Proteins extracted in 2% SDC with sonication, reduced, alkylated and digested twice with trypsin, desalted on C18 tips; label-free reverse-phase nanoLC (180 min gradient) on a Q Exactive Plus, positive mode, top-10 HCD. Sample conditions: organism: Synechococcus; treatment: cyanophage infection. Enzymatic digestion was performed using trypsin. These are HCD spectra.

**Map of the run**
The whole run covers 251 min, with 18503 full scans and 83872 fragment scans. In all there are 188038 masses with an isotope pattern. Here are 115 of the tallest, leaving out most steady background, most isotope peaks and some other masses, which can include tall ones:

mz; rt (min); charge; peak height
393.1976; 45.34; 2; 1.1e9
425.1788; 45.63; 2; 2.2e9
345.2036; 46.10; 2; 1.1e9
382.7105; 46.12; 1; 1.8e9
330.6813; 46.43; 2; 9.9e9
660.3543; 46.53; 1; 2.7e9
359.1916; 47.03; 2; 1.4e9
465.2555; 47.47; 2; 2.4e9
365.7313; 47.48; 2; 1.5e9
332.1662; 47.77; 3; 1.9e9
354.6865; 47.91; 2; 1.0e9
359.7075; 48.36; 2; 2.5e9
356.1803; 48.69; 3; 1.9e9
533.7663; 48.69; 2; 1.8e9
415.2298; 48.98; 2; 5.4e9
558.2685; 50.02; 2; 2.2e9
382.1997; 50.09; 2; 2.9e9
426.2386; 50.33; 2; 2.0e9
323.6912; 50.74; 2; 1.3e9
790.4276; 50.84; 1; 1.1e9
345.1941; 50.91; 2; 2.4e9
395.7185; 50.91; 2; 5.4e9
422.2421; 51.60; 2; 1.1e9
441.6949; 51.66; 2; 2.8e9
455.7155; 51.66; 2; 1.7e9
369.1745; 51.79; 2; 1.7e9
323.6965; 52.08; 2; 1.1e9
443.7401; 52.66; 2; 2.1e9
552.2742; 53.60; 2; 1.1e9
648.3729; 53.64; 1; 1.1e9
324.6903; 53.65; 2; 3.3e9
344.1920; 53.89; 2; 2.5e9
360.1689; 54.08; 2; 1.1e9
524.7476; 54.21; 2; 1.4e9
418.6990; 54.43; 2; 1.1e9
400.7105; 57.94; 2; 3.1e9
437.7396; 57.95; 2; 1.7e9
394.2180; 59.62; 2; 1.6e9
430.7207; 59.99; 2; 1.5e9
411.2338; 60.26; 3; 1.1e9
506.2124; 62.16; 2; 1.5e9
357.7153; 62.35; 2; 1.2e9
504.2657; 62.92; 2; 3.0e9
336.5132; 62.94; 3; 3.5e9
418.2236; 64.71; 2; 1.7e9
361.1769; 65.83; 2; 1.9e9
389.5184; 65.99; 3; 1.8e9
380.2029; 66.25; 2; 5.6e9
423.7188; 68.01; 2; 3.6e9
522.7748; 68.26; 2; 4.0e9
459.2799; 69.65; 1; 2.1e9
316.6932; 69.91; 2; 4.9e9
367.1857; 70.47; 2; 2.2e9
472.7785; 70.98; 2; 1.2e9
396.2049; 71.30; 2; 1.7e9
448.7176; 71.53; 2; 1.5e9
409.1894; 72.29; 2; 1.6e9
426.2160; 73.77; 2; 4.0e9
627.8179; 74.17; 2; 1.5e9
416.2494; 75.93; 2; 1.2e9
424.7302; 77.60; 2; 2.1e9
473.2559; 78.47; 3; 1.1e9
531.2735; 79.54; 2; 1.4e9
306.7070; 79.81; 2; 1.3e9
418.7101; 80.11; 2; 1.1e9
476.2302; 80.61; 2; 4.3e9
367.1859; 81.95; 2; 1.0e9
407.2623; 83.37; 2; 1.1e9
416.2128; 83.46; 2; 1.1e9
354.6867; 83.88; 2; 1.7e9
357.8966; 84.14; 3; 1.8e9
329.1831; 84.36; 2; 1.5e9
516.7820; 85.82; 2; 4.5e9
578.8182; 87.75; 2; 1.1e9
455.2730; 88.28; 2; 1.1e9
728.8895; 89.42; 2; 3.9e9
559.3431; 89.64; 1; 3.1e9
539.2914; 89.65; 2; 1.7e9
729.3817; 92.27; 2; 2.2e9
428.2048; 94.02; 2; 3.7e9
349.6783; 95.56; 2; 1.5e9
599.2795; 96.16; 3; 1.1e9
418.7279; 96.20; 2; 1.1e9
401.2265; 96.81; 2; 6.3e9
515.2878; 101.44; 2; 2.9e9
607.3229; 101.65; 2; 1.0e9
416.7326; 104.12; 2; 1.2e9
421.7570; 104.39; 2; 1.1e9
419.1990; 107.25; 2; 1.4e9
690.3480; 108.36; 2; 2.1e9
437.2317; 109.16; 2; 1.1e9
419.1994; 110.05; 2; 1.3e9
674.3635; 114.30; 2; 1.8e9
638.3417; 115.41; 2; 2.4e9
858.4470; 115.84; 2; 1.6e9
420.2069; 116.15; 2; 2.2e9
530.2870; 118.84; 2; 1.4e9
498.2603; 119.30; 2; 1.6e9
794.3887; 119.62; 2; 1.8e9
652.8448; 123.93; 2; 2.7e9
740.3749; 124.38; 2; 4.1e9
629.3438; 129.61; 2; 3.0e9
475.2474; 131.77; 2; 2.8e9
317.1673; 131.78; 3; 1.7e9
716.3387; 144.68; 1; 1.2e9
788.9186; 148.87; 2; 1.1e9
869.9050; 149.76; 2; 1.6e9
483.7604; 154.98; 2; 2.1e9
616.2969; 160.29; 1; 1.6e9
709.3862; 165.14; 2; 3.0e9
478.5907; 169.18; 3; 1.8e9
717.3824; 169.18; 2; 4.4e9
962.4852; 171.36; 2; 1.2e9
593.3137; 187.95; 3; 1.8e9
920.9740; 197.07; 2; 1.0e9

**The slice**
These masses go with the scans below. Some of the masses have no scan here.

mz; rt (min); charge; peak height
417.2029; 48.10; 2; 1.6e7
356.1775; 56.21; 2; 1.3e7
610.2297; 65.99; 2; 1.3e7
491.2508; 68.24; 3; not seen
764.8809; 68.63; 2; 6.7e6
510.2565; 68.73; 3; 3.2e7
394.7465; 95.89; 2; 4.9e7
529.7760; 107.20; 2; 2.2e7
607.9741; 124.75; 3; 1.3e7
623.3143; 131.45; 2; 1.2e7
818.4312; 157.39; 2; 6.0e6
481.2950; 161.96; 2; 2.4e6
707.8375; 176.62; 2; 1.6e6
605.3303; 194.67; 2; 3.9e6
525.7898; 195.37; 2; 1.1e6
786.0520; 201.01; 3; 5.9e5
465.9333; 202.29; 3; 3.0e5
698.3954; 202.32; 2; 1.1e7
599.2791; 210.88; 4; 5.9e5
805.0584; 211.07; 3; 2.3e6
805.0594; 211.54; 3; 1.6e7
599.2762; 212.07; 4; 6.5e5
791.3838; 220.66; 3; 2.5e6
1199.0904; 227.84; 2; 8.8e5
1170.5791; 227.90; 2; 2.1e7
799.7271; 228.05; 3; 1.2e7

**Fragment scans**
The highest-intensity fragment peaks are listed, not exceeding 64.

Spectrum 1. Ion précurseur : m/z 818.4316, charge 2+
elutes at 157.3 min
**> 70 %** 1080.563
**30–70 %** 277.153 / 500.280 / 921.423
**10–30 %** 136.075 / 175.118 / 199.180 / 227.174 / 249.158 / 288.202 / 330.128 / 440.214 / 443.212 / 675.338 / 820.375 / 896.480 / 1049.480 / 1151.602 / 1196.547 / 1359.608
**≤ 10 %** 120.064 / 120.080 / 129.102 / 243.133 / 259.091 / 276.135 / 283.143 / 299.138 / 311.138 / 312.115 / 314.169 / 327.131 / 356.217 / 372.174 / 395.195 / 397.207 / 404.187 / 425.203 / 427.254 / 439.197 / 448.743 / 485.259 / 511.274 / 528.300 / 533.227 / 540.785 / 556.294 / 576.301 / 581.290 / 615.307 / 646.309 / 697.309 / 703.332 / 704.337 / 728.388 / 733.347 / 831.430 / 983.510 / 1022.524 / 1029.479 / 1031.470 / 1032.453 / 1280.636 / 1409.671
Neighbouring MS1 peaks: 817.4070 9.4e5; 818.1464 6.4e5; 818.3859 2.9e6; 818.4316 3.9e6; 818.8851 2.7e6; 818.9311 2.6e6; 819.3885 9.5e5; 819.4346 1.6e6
Matched peaks: y_1 at 175.118, a_2 at 199.180, b_2 at 227.174, int(LE) at 243.133, int(EE) at 259.091, y_2 at 288.202, int(EEA-H2O) at 312.115, int(EEA) at 330.128, b_3 at 356.217, int(LEE) at 372.174, int(PALD) at 397.207, int(LEEA) at 443.212, y_8 2+ at 448.743, b_4 at 485.259, y_4 at 500.280, a_5 at 528.300, y_10 2+ at 540.785, b_5 at 556.294, y_11 2+ at 576.301, int(PSPALD) at 581.290, y_5 at 615.307, y_6 at 728.388, y_8 at 896.480, y_9 at 983.510, y_10 at 1080.563, y_11 at 1151.602, y_12 at 1280.636
Top candidate: LLEEAPSPALDPDLR (confident)
Likely interfering peptide: LYYFQTSSIENDR, charge 2, m/z 818.38; its peaks: b_2 at 277.153, y_3 at 404.187, b_3 at 440.214, y_4 at 533.227, y_5 at 646.309, y_6 at 733.347, y_7 at 820.375, y_8 at 921.423, y_9 at 1049.480, y_10 at 1196.547, y_11 at 1359.608

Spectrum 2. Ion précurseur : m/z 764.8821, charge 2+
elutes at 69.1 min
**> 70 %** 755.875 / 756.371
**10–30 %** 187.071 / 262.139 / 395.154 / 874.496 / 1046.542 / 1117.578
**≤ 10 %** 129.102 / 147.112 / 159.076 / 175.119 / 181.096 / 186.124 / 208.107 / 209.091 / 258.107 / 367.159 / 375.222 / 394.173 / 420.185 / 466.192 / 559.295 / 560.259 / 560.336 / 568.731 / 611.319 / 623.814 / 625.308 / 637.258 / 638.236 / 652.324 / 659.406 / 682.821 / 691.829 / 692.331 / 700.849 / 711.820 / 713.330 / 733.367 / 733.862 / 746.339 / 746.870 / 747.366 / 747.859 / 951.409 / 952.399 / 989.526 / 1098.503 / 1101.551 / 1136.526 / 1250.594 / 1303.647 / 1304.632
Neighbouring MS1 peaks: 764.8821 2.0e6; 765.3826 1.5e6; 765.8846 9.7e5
Matched peaks: y_1-H2O at 129.102, y_1 at 147.112, int(GE-CO) at 159.076, int(GE) at 187.071, b_2-H2O at 208.107, b_2-NH3 at 209.091, int(GEA) at 258.107, y_2 at 262.139, y_3 at 375.222, b_4-H2O at 394.173, b_4-NH3 at 395.154, b_5-NH3 at 466.192, y_10 2+ at 559.295, y_4 at 560.336, y_11 2+ at 623.814, b_12-H2O 2+ at 625.308, b_7-H2O at 637.258, b_7-NH3 at 638.236, y_12 2+ at 652.324, y_5 at 659.406, b_13-H2O 2+ at 682.821, b_13 2+ at 691.829, y_13-NH3 2+ at 692.331, y_13 2+ at 700.849, prec-H2O 2+ at 755.875, prec-NH3 2+ at 756.371, y_7 at 874.496, b_10-H2O at 951.409, b_10-NH3 at 952.399, y_8 at 989.526, y_9 at 1046.542, y_10 at 1117.578, b_11-H2O at 1136.526, b_12-NH3 at 1250.594, y_12 at 1303.647
Top candidate: QPGEAGDSQVK(cam)IDK (probable)

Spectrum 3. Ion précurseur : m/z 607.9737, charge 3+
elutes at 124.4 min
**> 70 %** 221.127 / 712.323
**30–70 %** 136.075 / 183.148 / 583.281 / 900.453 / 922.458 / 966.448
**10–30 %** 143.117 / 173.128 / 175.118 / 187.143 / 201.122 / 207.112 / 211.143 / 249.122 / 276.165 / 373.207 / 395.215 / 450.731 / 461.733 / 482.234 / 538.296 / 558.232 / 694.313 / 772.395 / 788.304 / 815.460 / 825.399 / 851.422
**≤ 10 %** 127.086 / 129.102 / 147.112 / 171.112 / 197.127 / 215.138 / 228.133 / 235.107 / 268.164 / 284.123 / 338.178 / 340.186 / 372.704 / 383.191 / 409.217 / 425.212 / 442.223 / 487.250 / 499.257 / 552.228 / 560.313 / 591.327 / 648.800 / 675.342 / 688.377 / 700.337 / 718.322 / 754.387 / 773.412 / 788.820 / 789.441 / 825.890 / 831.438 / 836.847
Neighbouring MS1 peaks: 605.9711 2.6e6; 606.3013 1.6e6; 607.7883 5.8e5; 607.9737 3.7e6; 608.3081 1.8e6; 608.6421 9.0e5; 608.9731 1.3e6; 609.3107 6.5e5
Matched peaks: Y immonium at 136.075, a_2 at 173.128, y_1 at 175.118, int(PI-CO) at 183.148, b_2 at 201.122, int(AY-CO) at 207.112, int(PI) at 211.143, int(AY) at 235.107, y_2 at 338.178, int(PIE) at 340.186, int(SHLA) at 409.217, b_4 at 425.212, b_8 2+ at 450.731, y_8 2+ at 461.733, y_4 at 482.234, b_9 2+ at 499.257, b_5 at 538.296, y_5 at 583.281, b_6-H2O at 591.327, y_6-H2O at 694.313, y_6 at 712.323, b_7-H2O at 754.387, b_7 at 772.395, y_7 at 825.399, b_8 at 900.453, y_8 at 922.458
Top candidate: TVSHLAYQPIETGSYR (confident)

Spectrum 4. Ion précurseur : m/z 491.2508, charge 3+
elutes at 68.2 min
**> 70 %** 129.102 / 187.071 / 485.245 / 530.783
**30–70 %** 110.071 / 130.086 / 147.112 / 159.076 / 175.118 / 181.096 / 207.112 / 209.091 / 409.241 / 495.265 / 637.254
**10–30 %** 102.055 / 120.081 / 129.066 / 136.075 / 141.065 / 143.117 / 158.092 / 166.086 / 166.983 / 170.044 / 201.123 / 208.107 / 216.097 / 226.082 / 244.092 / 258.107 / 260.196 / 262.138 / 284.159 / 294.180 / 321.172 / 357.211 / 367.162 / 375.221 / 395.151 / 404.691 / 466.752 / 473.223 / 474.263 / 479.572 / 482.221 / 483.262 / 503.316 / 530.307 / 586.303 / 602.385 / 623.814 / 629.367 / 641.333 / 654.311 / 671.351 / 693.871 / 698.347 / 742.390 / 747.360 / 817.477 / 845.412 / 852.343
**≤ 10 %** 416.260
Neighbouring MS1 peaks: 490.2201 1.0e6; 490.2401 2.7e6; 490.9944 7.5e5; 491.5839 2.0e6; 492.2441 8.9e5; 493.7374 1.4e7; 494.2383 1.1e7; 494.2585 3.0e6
Compared with scan 2, the neutral mass is about 57.02 Da lighter. Shared peaks include that scan's y_1, y_2 and y_3. Moved by the same mass, divided by the ion's charge: that scan's y_4 to 503.316, y_5 to 602.385, y_7 to 817.477, y_10 2+ to 530.783, y_12 2+ to 623.814.
Matched peaks: E immonium at 102.055, int(AG) at 129.066, y_1-H2O at 129.102, y_1-NH3 at 130.086, y_1 at 147.112, int(GE-CO) at 159.076, int(GE) at 187.071, b_2-H2O at 208.107, b_2-NH3 at 209.091, int(SQ) at 216.097, int(AGD) at 244.092, int(GEA) at 258.107, y_2 at 262.138, y_3-H2O at 357.211, y_3 at 375.221, b_4-NH3 at 395.151, y_7 2+ at 409.241, y_8 2+ at 466.752, prec-H2O 3+ at 485.245, y_9 2+ at 495.265, y_4 at 503.316, y_10 2+ at 530.783, y_11-H2O 2+ at 586.303, y_5 at 602.385, y_12 2+ at 623.814, b_7-H2O at 637.254, b_13-H2O 2+ at 654.311, y_7 at 817.477, b_9-H2O at 852.343
Top candidate: QPGEAGDSQVKIDK (confident)

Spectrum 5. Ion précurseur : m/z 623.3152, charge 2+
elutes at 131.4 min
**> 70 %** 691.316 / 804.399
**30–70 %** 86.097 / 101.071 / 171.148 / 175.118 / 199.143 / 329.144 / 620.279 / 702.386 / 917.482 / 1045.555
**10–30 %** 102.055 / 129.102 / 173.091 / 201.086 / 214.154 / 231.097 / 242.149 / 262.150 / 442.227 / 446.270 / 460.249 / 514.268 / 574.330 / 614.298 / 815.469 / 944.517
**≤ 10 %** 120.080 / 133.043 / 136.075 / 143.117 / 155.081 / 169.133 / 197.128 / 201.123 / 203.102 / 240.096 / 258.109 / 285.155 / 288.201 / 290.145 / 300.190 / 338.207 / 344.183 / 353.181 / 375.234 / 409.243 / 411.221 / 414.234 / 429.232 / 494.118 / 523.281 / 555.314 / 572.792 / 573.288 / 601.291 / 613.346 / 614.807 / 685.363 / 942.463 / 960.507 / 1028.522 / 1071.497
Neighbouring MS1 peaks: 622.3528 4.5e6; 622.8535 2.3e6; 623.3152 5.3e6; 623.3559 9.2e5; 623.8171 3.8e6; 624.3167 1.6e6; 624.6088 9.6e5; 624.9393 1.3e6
Matched peaks: L/I immonium at 86.097, Q immonium at 101.071, E immonium at 102.055, C(cam) immonium at 133.043, a_2 at 173.091, y_1 at 175.118, b_2 at 201.086, int(QL-CO) at 214.154, int(EQ-H2O) at 240.096, int(QL) at 242.149, int(EQ) at 258.109, y_2 at 290.145, b_3 at 329.144, a_4 at 414.234, b_4 at 442.227, y_4 at 460.249, y_9-H2O 2+ at 514.268, b_5 at 555.314, y_5 at 620.279, y_6 at 691.316, y_7 at 804.399, y_8 at 917.482, y_9-NH3 at 1028.522
Top candidate: AEQLLAC(cam)GLDR (confident)
Likely interfering peptide: VVTELQQAISR, charge 2, m/z 622.35; its peaks: b_2 at 199.143, y_2 at 262.150, b_3 at 300.190, y_3 at 375.234, b_4 at 429.232, y_4 at 446.270, y_5 at 574.330, y_6 at 702.386, y_7 at 815.469, y_8 at 944.517, y_9 at 1045.555

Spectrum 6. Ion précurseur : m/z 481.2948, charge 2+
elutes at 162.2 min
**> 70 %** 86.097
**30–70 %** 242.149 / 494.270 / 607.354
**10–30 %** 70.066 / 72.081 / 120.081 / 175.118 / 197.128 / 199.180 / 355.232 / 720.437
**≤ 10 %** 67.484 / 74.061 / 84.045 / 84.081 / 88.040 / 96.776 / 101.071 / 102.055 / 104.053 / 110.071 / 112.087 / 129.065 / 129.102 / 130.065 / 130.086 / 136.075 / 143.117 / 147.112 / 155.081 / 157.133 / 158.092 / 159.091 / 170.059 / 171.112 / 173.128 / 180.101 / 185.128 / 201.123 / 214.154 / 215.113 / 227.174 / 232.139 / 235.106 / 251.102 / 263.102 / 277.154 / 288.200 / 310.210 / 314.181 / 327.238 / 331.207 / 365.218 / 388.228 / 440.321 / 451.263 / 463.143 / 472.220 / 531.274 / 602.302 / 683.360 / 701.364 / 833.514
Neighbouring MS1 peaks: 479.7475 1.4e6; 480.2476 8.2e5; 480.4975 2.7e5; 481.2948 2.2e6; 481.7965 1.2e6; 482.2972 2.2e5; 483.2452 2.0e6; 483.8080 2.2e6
Matched peaks: V immonium at 72.081, L/I immonium at 86.097, a_2 at 101.071, R-NH3 immonium at 112.087, b_2 at 129.065, Y immonium at 136.075, int(AL-CO) at 157.133, y_1-NH3 at 158.092, y_1 at 175.118, int(AL) at 185.128, int(LL-CO) at 199.180, a_3 at 214.154, y_2-NH3 at 215.113, int(LL) at 227.174, y_2 at 232.139, b_3 at 242.149, int(LY) at 277.154, y_3-NH3 at 314.181, a_4 at 327.238, y_3 at 331.207, b_4 at 355.232, y_4 at 494.270, y_5 at 607.354, y_6 at 720.437, y_7 at 833.514
Top candidate: GALLLYVGR (confident)

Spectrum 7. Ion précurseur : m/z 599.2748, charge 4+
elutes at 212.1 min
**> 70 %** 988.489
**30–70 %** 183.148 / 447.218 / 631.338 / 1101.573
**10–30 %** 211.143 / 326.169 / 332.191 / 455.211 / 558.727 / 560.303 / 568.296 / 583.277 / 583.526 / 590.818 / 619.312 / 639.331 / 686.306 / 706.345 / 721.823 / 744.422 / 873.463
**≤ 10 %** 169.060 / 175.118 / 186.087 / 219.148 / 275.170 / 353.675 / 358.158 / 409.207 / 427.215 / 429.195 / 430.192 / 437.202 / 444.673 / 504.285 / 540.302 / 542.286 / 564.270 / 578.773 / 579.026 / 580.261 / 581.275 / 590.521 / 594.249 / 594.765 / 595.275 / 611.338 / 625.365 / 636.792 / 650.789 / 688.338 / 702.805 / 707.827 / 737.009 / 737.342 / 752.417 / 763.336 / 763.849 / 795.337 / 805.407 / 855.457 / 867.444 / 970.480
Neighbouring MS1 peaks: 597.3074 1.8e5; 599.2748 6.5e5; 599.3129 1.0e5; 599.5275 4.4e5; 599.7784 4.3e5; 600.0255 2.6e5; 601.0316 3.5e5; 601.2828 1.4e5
Matched peaks: b_2-NH3 at 169.060, y_1 at 175.118, b_2 at 186.087, y_6 2+ at 353.675, y_4 at 504.285, prec-CH4SO 4+ at 583.277, prec-CH4SO 4+ isotope at 583.526, y_5 at 619.312, y_6-H2O at 688.338, y_6 at 706.345, y_20 3+ at 737.009, y_20 3+ isotope at 737.342, y_7 at 805.407
Top candidate: GQFISTSEIDALAAM(ox)VSDSNKR plus a calcium ion in place of two protons (+37.947 Da), site not determined (possible)

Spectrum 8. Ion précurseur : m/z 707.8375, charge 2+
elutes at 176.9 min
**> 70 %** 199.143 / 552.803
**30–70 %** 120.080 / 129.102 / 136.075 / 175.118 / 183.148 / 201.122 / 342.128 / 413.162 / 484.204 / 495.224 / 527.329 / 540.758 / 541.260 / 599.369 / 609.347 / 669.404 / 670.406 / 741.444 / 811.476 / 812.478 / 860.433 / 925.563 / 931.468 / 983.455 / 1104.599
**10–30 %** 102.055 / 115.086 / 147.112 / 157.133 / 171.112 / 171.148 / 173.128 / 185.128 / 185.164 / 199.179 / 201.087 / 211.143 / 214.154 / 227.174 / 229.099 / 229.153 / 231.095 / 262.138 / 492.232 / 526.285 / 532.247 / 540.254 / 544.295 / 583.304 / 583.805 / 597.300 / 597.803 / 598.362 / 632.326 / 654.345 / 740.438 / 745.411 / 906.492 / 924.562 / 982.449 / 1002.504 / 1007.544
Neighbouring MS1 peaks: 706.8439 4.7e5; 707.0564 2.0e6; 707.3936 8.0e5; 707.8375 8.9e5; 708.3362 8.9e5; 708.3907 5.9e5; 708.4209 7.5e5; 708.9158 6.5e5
Matched peaks: E immonium at 102.055, y_1-H2O at 129.102, y_1 at 147.112, y_2 at 262.138, b_3 at 342.128, b_4 at 413.162, b_5 at 484.204, y_6 at 632.326, y_7 at 745.411, y_8 at 860.433, y_9 at 931.468, y_10 at 1002.504
Top candidate: (pyro)-QTEAAADLEAAVDK (confident)

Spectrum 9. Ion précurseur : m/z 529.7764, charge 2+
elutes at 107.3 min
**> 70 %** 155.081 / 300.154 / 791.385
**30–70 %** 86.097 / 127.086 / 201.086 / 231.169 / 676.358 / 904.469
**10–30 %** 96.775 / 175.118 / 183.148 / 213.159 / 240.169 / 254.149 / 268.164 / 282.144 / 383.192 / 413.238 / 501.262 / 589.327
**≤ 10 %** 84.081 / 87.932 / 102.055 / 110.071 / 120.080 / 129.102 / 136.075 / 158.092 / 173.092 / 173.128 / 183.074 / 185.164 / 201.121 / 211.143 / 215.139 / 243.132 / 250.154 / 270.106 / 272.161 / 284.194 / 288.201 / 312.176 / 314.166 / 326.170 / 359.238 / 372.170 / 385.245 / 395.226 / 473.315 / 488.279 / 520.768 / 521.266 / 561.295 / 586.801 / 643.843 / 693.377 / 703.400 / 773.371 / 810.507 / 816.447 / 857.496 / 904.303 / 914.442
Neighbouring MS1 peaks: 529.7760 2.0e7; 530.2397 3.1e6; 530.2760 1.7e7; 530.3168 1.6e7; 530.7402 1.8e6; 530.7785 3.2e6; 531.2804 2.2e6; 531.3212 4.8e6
Matched peaks: L/I immonium at 86.097, E immonium at 102.055, a_2 at 127.086, b_2 at 155.081, y_1-NH3 at 158.092, int(EA-CO) at 173.092, y_1 at 175.118, int(EA-H2O) at 183.074, int(PL-CO) at 183.148, int(EA) at 201.086, int(PL) at 211.143, a_3 at 240.169, b_3-H2O at 250.154, b_3 at 268.164, y_2 at 288.201, int(PLD) at 326.170, y_3 at 359.238, b_4 at 383.192, y_4 at 488.279, y_9 2+ at 501.262, prec-H2O 2+ at 520.768, prec-NH3 2+ at 521.266, y_5 at 589.327, y_6 at 676.358, y_7-H2O at 773.371, y_7 at 791.385, y_8 at 904.469
Top candidate: GPLDSTEAIR (confident)

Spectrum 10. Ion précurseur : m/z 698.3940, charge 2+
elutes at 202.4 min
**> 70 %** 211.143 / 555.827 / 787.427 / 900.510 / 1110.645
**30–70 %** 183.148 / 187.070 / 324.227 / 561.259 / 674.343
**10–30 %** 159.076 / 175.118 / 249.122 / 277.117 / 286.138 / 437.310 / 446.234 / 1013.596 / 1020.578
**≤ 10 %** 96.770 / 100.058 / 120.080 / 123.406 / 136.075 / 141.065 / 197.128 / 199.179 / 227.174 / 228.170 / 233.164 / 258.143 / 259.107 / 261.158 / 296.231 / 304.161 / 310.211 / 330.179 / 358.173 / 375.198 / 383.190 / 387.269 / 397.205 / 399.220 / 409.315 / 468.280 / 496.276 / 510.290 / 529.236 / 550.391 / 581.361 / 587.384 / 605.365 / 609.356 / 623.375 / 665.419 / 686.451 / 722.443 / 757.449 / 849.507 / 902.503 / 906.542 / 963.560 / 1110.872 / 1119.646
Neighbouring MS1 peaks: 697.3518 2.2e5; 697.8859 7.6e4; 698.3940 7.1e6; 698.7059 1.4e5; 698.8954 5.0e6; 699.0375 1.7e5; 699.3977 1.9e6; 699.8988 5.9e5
Matched peaks: a_2 at 159.076, y_1 at 175.118, int(PL-CO) at 183.148, b_2 at 187.070, int(VP) at 197.128, int(LI-CO) at 199.179, int(PL) at 211.143, int(LI) at 227.174, a_3 at 258.143, b_3 at 286.138, y_2 at 304.161, int(VPL) at 310.211, int(PLI) at 324.227, y_3-NH3 at 358.173, y_3 at 375.198, b_4 at 383.190, int(PLIL) at 437.310, y_4 at 446.234, a_5 at 468.280, b_5 at 496.276, int(PLILI) at 550.391, y_10 2+ at 555.827, y_5 at 561.259, a_6 at 581.361, y_11 2+ at 605.365, b_6 at 609.356, int(PLILID) at 665.419, y_6 at 674.343, b_7 at 722.443, y_7 at 787.427, y_8 at 900.510, y_9 at 1013.596, y_10 at 1110.645
Top candidate: GEVPLILIDAAER (confident)

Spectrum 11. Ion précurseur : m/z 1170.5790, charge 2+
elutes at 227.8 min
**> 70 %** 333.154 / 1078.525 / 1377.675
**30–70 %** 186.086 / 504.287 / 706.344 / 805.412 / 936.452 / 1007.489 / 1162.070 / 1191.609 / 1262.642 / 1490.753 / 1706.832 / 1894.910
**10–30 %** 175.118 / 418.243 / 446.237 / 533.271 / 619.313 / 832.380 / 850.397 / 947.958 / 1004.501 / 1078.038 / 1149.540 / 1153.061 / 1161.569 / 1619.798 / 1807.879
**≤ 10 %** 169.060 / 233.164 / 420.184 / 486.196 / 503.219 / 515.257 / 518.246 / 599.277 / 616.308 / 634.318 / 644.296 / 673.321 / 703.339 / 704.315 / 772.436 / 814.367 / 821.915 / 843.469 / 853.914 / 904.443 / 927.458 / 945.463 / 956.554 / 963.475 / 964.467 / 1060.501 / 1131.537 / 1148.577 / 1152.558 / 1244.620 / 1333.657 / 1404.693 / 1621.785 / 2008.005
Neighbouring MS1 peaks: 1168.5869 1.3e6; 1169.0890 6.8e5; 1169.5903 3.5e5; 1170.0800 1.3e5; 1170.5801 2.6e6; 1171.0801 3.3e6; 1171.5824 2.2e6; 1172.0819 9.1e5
Matched peaks: b_2-NH3 at 169.060, y_1 at 175.118, b_2 at 186.086, b_3 at 333.154, a_4 at 418.243, b_4 at 446.237, y_4 at 504.287, b_5-H2O at 515.257, b_5 at 533.271, b_6-H2O at 616.308, y_5 at 619.313, b_6 at 634.318, b_7-H2O at 703.339, y_6 at 706.344, y_7 at 805.412, b_8-H2O at 832.380, b_8 at 850.397, y_16 2+ at 853.914, y_17 2+ at 904.443, y_8 at 936.452, b_9-H2O at 945.463, y_18 2+ at 947.958, b_9 at 963.475, y_19 2+ at 1004.501, y_9 at 1007.489, y_20 2+ at 1078.038, b_11-H2O at 1131.537, b_11 at 1149.540, prec-H2O 2+ at 1161.569, prec-NH3 2+ at 1162.070, y_11 at 1191.609, b_12-H2O at 1244.620, b_13 at 1333.657, y_13 at 1377.675, b_14 at 1404.693, y_14 at 1490.753, y_15 at 1619.798, y_16 at 1706.832, y_17 at 1807.879, y_18 at 1894.910, y_19 at 2008.005
Top candidate: GQFISTSEIDALAAMVSDSNKR (confident)

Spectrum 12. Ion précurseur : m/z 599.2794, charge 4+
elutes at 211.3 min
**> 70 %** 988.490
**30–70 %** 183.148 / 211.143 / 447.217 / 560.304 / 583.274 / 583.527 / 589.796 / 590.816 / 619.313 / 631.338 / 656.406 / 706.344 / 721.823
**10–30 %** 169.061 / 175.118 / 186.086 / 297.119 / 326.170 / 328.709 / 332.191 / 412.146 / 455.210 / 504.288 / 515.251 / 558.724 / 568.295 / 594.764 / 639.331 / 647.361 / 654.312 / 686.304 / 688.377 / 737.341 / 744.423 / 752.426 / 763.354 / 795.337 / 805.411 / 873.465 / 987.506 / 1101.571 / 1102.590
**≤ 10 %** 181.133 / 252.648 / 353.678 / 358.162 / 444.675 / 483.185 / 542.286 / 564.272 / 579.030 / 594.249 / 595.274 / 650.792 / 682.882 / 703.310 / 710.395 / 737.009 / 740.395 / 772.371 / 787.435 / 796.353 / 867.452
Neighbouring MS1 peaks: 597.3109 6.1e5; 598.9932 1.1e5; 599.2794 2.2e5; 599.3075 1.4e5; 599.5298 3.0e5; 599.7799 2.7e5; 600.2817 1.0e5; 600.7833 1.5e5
Matched peaks: b_2-NH3 at 169.061, y_1 at 175.118, b_2 at 186.086, y_4 2+ at 252.648, y_6 2+ at 353.678, y_4 at 504.288, prec-CH4SO 4+ at 583.274, prec-CH4SO 4+ isotope at 583.527, y_5 at 619.313, y_6 at 706.344, y_20 3+ at 737.009, y_20 3+ isotope at 737.341, y_7 at 805.411
Top candidate: GQFISTSEIDALAAM(ox)VSDSNKR and a potassium ion in place of a proton (+37.956 Da), position not fixed by the fragments (possible)

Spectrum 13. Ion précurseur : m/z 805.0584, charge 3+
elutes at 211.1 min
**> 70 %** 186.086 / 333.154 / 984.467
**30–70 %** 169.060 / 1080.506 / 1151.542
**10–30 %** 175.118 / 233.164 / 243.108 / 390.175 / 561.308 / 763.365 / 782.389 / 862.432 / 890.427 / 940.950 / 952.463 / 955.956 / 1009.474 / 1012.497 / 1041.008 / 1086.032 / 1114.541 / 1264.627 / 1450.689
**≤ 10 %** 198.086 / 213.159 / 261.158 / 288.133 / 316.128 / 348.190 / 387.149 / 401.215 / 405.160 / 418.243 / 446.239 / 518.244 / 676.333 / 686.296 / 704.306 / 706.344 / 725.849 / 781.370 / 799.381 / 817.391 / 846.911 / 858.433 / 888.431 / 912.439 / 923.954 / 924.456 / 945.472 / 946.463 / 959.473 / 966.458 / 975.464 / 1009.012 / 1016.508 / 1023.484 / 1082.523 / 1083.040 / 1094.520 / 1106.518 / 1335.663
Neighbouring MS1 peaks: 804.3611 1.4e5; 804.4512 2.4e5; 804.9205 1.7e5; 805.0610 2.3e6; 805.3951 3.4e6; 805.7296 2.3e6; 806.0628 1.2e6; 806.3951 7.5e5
Against scan 11, this peptide measures about 73.01 Da heavier. Recurring here: that scan's b_2, b_3, b_4 and y_1. Shifted by that mass, divided by the ion's charge: scan 11's y_8 to 1009.474, y_9 to 1080.506, y_11 to 1264.627, y_13 to 1450.689, y_16 2+ to 890.427.
Matched peaks: b_2-NH3 at 169.060, y_1 at 175.118, b_2 at 186.086, int(FI-CO) at 233.164, int(FI) at 261.158, b_3-NH3 at 316.128, b_3 at 333.154, int(FIS) at 348.190, int(STSE) at 405.160, a_4 at 418.243, b_4 at 446.239, y_4 at 561.308, y_5 at 676.333, y_13 2+ at 725.849, y_6 at 763.365, y_14 2+ at 782.389, prec-NH3 3+ at 799.381, y_15 2+ at 846.911, y_16-CH4SO 2+ at 858.433, y_7 at 862.432, y_16 2+ at 890.427, y_17 2+ at 940.950, b_9-H2O at 945.472, y_18-CH4SO 2+ at 952.463, y_18-H2O 2+ at 975.464, y_18 2+ at 984.467, y_19-CH4SO 2+ at 1009.012, y_8 at 1009.474, y_9-CH4SO at 1016.508, y_19 2+ at 1041.008, y_9 at 1080.506, y_20 2+ at 1114.541, y_10 at 1151.542, y_11 at 1264.627, y_12 at 1335.663, y_13 at 1450.689
Top candidate: GQFISTSEIDALAAM(ox)VSDSNK(cam)R (likely)

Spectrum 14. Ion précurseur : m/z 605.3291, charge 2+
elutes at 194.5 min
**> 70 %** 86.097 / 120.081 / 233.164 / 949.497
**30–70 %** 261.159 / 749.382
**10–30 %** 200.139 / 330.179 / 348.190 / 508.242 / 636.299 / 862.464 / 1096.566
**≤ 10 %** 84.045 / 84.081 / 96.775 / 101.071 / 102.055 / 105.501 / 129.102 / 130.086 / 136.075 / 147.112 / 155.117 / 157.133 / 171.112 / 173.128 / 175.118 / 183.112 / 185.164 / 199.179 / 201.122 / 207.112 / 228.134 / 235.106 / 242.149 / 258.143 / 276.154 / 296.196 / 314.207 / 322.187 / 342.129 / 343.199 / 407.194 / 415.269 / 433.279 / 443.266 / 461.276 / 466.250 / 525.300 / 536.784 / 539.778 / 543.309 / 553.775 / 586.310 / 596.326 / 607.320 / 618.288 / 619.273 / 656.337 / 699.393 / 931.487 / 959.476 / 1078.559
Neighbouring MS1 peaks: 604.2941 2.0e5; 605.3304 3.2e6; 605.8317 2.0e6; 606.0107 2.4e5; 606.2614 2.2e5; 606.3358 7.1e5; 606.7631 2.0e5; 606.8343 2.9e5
Matched peaks: E-H2O immonium at 84.045, K-NH3 immonium at 84.081, L/I immonium at 86.097, Q immonium at 101.071, E immonium at 102.055, F immonium at 120.081, y_1-H2O at 129.102, y_1-NH3 at 130.086, y_1 at 147.112, int(SL-CO) at 173.128, int(SL-H2O) at 183.112, int(SL) at 201.122, int(FS-CO) at 207.112, a_2 at 233.164, int(FS) at 235.106, int(LQ) at 242.149, y_2-H2O at 258.143, b_2 at 261.159, y_2 at 276.154, int(SLL-H2O) at 296.196, int(SLL) at 314.207, b_3-H2O at 330.179, int(LQT) at 343.199, b_3 at 348.190, y_3 at 407.194, a_4 at 433.279, b_4-H2O at 443.266, b_4 at 461.276, y_8-H2O 2+ at 466.250, y_4 at 508.242, y_9-H2O 2+ at 539.778, prec-H2O 2+ at 596.326, y_5-H2O at 618.288, y_5-NH3 at 619.273, y_5 at 636.299, y_6 at 749.382, y_7 at 862.464, y_8-H2O at 931.487, y_8 at 949.497, y_9-H2O at 1078.559, y_9 at 1096.566
Top candidate: LFSLLQTMEK (confident)

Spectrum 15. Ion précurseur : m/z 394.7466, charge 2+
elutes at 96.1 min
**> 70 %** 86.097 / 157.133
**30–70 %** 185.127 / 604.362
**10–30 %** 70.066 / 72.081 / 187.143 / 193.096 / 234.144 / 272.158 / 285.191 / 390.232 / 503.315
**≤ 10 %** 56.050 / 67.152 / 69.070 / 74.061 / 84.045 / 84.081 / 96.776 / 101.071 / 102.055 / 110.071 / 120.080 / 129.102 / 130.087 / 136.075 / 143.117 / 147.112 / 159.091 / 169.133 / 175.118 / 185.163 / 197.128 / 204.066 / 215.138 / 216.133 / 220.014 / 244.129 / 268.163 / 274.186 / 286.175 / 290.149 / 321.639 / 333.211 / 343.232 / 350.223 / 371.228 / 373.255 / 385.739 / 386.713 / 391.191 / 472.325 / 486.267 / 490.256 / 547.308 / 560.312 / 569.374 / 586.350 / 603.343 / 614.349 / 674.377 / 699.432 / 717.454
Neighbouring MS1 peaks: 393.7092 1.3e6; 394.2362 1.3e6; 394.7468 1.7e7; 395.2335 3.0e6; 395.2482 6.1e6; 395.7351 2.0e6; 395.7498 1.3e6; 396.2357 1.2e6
Matched peaks: V immonium at 72.081, T immonium at 74.061, K-NH3 immonium at 84.081, L/I immonium at 86.097, y_1-H2O at 129.102, y_1-NH3 at 130.087, y_1 at 147.112, a_2 at 157.133, b_2 at 185.127, int(IT-CO) at 187.143, int(IT-H2O) at 197.128, int(IT) at 215.138, y_2-H2O at 216.133, y_2 at 234.144, int(GVS) at 244.129, b_3-H2O at 268.163, int(TLG) at 272.158, b_3 at 286.175, y_3 at 333.211, y_7-H2O 2+ at 350.223, int(TLGV) at 371.228, prec-H2O 2+ at 385.739, y_4 at 390.232, y_5 at 503.315, y_6-H2O at 586.350, y_6 at 604.362, y_7-H2O at 699.432
Top candidate: AITLGVSK (confident)

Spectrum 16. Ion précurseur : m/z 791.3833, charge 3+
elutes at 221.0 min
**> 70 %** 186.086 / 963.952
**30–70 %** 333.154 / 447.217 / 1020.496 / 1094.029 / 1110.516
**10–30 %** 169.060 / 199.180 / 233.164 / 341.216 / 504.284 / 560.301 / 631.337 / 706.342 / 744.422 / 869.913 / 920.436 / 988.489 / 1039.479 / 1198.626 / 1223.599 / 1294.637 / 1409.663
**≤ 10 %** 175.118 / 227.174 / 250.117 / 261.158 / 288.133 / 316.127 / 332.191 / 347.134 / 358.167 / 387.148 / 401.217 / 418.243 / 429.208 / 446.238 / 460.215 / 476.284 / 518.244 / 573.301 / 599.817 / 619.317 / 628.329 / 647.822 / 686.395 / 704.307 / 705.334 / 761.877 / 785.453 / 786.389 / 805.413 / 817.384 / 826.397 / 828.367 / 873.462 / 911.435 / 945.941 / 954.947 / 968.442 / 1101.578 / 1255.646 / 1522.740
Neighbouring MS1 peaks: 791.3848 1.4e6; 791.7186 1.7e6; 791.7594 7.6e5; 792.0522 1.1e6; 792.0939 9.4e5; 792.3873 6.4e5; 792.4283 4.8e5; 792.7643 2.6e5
Relative to scan 11, the neutral mass is about 31.98 Da heavier. Shared peaks include that scan's b_2, b_3, b_4, y_1, y_4, y_5, y_6 and y_7. Moved by the same mass: scan 11's y_8 to 968.442, y_9 to 1039.479, y_11 to 1223.599, y_13 to 1409.663, y_14 to 1522.740.
Matched peaks: b_2-NH3 at 169.060, y_1 at 175.118, b_2 at 186.086, int(FI-CO) at 233.164, int(FI) at 261.158, b_3-NH3 at 316.127, b_3 at 333.154, a_4 at 418.243, b_4-NH3 at 429.208, b_4 at 446.238, y_4 at 504.284, y_5 at 619.317, y_12 2+ at 647.822, y_13 2+ at 705.334, y_6 at 706.342, y_14 2+ at 761.877, y_7 at 805.413, y_15 2+ at 826.397, y_16 2+ at 869.913, y_17-H2O 2+ at 911.435, y_17 2+ at 920.436, y_18-H2O 2+ at 954.947, y_18 2+ at 963.952, y_8 at 968.442, y_19 2+ at 1020.496, y_9 at 1039.479, y_20 2+ at 1094.029, y_10 at 1110.516, y_11 at 1223.599, y_12 at 1294.637, y_13 at 1409.663, y_14 at 1522.740
Top candidate: GQFISTSEIDALAAM(diox)VSDSNKR (probable)

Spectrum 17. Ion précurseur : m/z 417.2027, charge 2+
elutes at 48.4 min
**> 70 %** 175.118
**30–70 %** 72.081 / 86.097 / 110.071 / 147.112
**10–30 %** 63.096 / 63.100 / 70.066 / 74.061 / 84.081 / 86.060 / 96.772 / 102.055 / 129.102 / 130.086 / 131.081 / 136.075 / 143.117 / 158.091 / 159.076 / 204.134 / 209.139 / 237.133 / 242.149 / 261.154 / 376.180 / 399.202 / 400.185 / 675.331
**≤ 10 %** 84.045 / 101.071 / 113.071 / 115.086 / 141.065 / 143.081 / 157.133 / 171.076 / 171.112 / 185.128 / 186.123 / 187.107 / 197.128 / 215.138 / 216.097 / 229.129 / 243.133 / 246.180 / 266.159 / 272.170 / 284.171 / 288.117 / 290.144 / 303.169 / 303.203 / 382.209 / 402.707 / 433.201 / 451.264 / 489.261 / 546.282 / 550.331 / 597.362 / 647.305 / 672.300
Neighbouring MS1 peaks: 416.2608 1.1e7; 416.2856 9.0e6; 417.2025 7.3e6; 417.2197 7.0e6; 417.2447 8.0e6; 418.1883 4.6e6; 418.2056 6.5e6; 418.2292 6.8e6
Matched peaks: a_1 at 74.061, E-H2O immonium at 84.045, K-NH3 immonium at 84.081, L/I immonium at 86.097, E immonium at 102.055, y_1-H2O at 129.102, y_1-NH3 at 130.086, a_2 at 131.081, b_2-H2O at 141.065, y_1 at 147.112, b_2 at 159.076, y_2-H2O at 186.123, y_2-NH3 at 187.107, y_2 at 204.134, b_3 at 288.117, y_3 at 376.180, y_4 at 433.201, y_5 at 546.282, y_6 at 675.331
Top candidate: TGEIGD(cam)GK (possible) / (cam)-TGEIGDGK (unlikely)

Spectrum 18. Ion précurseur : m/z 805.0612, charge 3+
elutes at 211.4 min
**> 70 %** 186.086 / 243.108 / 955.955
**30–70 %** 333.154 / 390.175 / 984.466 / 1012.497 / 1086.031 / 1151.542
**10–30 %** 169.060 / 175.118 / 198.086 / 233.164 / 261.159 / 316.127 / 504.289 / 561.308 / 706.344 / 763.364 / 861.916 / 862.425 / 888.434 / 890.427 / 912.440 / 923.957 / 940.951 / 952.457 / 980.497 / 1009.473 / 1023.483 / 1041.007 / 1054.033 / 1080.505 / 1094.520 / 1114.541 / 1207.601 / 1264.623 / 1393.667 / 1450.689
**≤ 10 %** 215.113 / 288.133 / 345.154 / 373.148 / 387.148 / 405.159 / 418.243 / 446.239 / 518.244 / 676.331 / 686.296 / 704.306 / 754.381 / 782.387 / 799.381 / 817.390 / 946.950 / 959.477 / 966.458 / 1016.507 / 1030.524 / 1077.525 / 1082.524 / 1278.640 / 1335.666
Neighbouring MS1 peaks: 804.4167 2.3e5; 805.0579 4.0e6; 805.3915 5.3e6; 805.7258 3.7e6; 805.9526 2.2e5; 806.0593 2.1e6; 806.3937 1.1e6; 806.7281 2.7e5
Matched peaks: no ion series assigned
Top candidate: no reliable match

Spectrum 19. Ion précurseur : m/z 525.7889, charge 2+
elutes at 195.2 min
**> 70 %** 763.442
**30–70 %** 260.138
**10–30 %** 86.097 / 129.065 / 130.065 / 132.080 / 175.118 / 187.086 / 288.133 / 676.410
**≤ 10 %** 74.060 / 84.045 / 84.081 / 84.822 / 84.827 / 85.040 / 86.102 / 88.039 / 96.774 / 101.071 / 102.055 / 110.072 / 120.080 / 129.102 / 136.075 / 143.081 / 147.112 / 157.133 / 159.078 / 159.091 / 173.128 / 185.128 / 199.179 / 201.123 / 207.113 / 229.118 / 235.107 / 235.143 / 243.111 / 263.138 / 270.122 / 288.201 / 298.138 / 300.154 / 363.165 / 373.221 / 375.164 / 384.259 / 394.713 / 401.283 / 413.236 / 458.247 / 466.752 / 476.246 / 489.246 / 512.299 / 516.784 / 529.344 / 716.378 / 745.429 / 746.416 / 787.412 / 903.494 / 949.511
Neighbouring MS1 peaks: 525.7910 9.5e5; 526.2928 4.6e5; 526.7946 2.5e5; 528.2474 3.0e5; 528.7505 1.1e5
Matched peaks: a_1 at 74.060, Q-NH3 immonium at 84.045, L/I immonium at 86.097, Q immonium at 101.071, F immonium at 120.080, W immonium at 159.091, y_1 at 175.118, int(SF-CO) at 207.113, int(SF) at 235.107, a_2 at 260.138, b_2-H2O at 270.122, b_2 at 288.133, y_2 at 288.201, int(SFQ) at 363.165, y_6-H2O 2+ at 373.221, b_3 at 375.164, y_3-NH3 at 384.259, y_3 at 401.283, y_7-NH3 2+ at 466.752, int(SFQL) at 476.246, prec-H2O 2+ at 516.784, y_4 at 529.344, y_5 at 676.410, y_6-H2O at 745.429, y_6-NH3 at 746.416, y_6 at 763.442, y_7 at 949.511
Top candidate: TWSFQLLR (confident)

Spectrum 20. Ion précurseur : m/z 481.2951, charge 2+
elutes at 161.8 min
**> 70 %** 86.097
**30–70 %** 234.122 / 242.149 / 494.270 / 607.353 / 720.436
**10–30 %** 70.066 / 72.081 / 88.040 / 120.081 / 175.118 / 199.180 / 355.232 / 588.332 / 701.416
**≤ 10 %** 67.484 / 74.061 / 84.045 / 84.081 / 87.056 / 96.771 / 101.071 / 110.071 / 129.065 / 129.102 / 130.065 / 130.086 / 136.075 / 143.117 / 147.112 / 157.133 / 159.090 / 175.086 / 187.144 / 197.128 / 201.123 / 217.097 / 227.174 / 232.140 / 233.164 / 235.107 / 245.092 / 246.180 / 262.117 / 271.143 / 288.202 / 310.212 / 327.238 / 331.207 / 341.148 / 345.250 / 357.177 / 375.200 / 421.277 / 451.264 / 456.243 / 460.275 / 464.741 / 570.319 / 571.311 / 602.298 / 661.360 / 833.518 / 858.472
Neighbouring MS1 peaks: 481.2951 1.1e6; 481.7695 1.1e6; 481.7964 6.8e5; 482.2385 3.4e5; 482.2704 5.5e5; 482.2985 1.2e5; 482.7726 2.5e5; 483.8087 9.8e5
Same precursor as scan 6 and at about the same time. The peaks in common include scan 6's b_4, y_1, y_2, y_3, y_4, y_5, y_6 and y_7.
Matched peaks: V immonium at 72.081, L/I immonium at 86.097, a_2 at 101.071, b_2 at 129.065, Y immonium at 136.075, y_1 at 175.118, int(LL-CO) at 199.180, int(LL) at 227.174, y_2 at 232.140, b_3 at 242.149, a_4 at 327.238, y_3 at 331.207, b_4 at 355.232, y_4 at 494.270, y_5 at 607.353, y_6 at 720.436, y_7 at 833.518
Top candidate: GALLLYVGR (confident)

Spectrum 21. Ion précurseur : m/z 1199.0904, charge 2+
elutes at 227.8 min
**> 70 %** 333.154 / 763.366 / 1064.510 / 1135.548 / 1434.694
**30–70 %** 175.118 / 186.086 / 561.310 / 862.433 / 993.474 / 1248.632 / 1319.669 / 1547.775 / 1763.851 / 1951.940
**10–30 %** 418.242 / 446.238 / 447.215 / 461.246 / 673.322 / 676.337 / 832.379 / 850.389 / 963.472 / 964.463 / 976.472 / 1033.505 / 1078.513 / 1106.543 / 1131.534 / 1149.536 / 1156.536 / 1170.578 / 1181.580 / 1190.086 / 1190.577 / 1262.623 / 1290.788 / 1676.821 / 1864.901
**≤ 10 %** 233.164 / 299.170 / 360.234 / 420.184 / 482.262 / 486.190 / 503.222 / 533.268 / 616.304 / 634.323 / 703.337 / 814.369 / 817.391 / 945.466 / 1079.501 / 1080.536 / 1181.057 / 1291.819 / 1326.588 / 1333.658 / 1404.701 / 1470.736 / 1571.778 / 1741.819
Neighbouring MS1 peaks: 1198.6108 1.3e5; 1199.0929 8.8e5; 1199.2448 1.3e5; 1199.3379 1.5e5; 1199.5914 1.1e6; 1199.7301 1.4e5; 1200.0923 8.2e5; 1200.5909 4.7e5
Against scan 11, the neutral mass is about 57.02 Da heavier. Recurring here: that scan's b_5, b_6, b_8, b_9, b_11, b_13, b_14 and y_1. Moved by the same mass: scan 11's y_4 to 561.310, y_5 to 676.337, y_6 to 763.366, y_7 to 862.433, y_8 to 993.474.
Matched peaks: y_1 at 175.118, b_2 at 186.086, b_3 at 333.154, y_2 at 360.234, a_4 at 418.242, b_4 at 446.238, b_5 at 533.268, y_4 at 561.310, b_6-H2O at 616.304, b_6 at 634.323, y_5 at 676.337, b_7-H2O at 703.337, y_6 at 763.366, b_8-H2O at 832.379, b_8 at 850.389, y_7 at 862.433, b_9-H2O at 945.466, b_9 at 963.472, y_18 2+ at 976.472, y_8 at 993.474, y_9 at 1064.510, y_20 2+ at 1106.543, b_11-H2O at 1131.534, y_10 at 1135.548, b_11 at 1149.536, y_21 2+ at 1170.578, prec-H2O 2+ at 1190.086, prec-NH3 2+ at 1190.577, y_11 at 1248.632, b_12 at 1262.623, y_12 at 1319.669, b_13 at 1333.658, b_14 at 1404.701, y_13 at 1434.694, y_14 at 1547.775, y_15 at 1676.821, y_16 at 1763.851, y_17 at 1864.901, y_18 at 1951.940
Top candidate: GQFISTSEIDALAAMVSDSNK(cam)R (probable)

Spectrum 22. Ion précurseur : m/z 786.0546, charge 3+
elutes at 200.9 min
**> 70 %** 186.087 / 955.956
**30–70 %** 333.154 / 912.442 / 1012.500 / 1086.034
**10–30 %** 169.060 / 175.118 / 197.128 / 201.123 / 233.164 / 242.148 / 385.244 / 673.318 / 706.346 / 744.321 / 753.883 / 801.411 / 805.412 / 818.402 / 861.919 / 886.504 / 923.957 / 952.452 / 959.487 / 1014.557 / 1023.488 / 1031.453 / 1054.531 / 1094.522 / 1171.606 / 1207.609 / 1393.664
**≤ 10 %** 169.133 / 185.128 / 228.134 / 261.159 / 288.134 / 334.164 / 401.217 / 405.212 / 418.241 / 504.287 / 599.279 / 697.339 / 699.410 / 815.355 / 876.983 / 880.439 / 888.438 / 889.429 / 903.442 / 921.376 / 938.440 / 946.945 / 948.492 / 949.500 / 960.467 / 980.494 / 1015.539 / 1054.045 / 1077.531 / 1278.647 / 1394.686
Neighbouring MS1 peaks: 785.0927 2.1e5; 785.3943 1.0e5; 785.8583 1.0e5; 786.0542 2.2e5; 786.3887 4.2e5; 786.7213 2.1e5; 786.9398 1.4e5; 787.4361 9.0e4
Against scan 11, the neutral mass is about 16.00 Da heavier. Recurring here: that scan's b_2, b_3, y_1, y_4, y_6 and y_7. Moved by the same mass, divided by the ion's charge: scan 11's y_8 to 952.452, y_9 to 1023.488, y_11 to 1207.609, y_13 to 1393.664, y_16 2+ to 861.919.
Matched peaks: b_2-NH3 at 169.060, y_1 at 175.118, int(AL) at 185.128, b_2 at 186.087, int(IS) at 201.123, int(FI-CO) at 233.164, int(FI) at 261.159, b_3 at 333.154, y_4 at 504.287, y_13 2+ at 697.339, y_6 at 706.346, y_14 2+ at 753.883, y_7 at 805.412, y_15 2+ at 818.402, y_16 2+ at 861.919, y_17-CH4SO 2+ at 880.439, y_17-H2O 2+ at 903.442, y_17 2+ at 912.442, y_18-CH4SO 2+ at 923.957, y_18-H2O 2+ at 946.945, y_8 at 952.452, y_18 2+ at 955.956, y_9-CH4SO at 959.487, y_19-CH4SO 2+ at 980.494, y_19 2+ at 1012.500, y_9 at 1023.488, y_20 2+ at 1086.034, y_10 at 1094.522, y_11 at 1207.609, y_12 at 1278.647, y_13 at 1393.664
Top candidate: GQFISTSEIDALAAM(ox)VSDSNKR (confident)

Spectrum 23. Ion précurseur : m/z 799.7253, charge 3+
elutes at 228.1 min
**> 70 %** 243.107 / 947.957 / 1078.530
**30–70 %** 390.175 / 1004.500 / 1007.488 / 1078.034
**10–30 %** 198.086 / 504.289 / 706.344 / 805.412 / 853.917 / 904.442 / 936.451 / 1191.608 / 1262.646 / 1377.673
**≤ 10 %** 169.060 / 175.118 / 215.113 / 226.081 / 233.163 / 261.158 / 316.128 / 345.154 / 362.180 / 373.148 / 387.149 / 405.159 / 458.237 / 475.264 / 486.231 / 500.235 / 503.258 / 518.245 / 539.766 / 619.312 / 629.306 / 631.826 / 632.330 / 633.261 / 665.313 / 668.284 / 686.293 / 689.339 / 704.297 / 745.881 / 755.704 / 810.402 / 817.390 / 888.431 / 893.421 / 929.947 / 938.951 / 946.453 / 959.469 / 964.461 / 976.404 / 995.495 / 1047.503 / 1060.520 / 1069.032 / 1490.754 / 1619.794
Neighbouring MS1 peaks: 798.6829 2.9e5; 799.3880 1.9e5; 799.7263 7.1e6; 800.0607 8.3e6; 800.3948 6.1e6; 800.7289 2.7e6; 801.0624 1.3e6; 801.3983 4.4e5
Relative to scan 11, the neutral mass is about 57.01 Da heavier. The peaks in common include scan 11's y_13, y_14, y_15, y_16 2+, y_17 2+, y_18 2+, y_19 2+ and y_20 2+. Moved by the same mass: scan 11's b_3 to 390.175, b_4 to 503.258.
Matched peaks: y_1 at 175.118, a_2 at 215.113, b_2-NH3 at 226.081, int(FI-CO) at 233.163, b_2 at 243.107, int(FI) at 261.158, a_3 at 362.180, b_3-NH3 at 373.148, b_3 at 390.175, int(STSE) at 405.159, a_4 at 475.264, b_4-NH3 at 486.231, b_4 at 503.258, y_4 at 504.289, y_10 2+ at 539.766, y_5 at 619.312, y_12 2+ at 631.826, y_12 2+ isotope at 632.330, y_13 2+ at 689.339, y_6 at 706.344, y_14 2+ at 745.881, y_7 at 805.412, y_15 2+ at 810.402, y_16 2+ at 853.917, y_17 2+ at 904.442, y_8 at 936.451, y_18-H2O 2+ at 938.951, y_18 2+ at 947.957, y_19-H2O 2+ at 995.495, y_19 2+ at 1004.500, y_9 at 1007.488, y_10-H2O at 1060.520, y_20-H2O 2+ at 1069.032, y_20 2+ at 1078.034, y_10 at 1078.530, y_11 at 1191.608, y_12 at 1262.646, y_13 at 1377.673, y_14 at 1490.754, y_15 at 1619.794
Top candidate: (cam)-GQFISTSEIDALAAMVSDSNKR (possible)

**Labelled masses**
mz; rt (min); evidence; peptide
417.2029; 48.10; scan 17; TGEIGD(cam)GK (uncertain)
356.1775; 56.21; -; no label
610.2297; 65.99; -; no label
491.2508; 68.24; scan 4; QPGEAGDSQVKIDK
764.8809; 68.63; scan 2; QPGEAGDSQVK(cam)IDK
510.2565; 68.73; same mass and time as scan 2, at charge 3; QPGEAGDSQVK(cam)IDK
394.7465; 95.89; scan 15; AITLGVSK
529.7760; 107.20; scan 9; GPLDSTEAIR
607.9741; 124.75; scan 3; TVSHLAYQPIETGSYR
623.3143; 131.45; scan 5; AEQLLAC(cam)GLDR
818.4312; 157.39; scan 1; LLEEAPSPALDPDLR
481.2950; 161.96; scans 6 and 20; GALLLYVGR
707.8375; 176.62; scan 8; (pyro)-QTEAAADLEAAVDK
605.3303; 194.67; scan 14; LFSLLQTMEK
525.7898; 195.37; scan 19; TWSFQLLR
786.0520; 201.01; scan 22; GQFISTSEIDALAAM(ox)VSDSNKR
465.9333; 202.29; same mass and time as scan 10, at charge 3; GEVPLILIDAAER
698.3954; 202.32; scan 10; GEVPLILIDAAER
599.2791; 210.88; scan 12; GQFISTSEIDALAAM(ox)VSDSNKR plus a potassium ion in place of a proton (+37.956 Da), site not determined (only a guess)
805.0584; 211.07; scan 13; GQFISTSEIDALAAM(ox)VSDSNK(cam)R (uncertain)
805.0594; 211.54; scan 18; no label
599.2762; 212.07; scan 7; GQFISTSEIDALAAM(ox)VSDSNKR, carrying a calcium ion in place of two protons (+37.947 Da) at an undetermined site (only a guess)
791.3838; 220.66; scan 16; GQFISTSEIDALAAM(diox)VSDSNKR
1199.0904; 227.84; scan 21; GQFISTSEIDALAAMVSDSNK(cam)R
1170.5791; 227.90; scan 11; GQFISTSEIDALAAMVSDSNKR
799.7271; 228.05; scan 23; (cam)-GQFISTSEIDALAAMVSDSNKR (uncertain)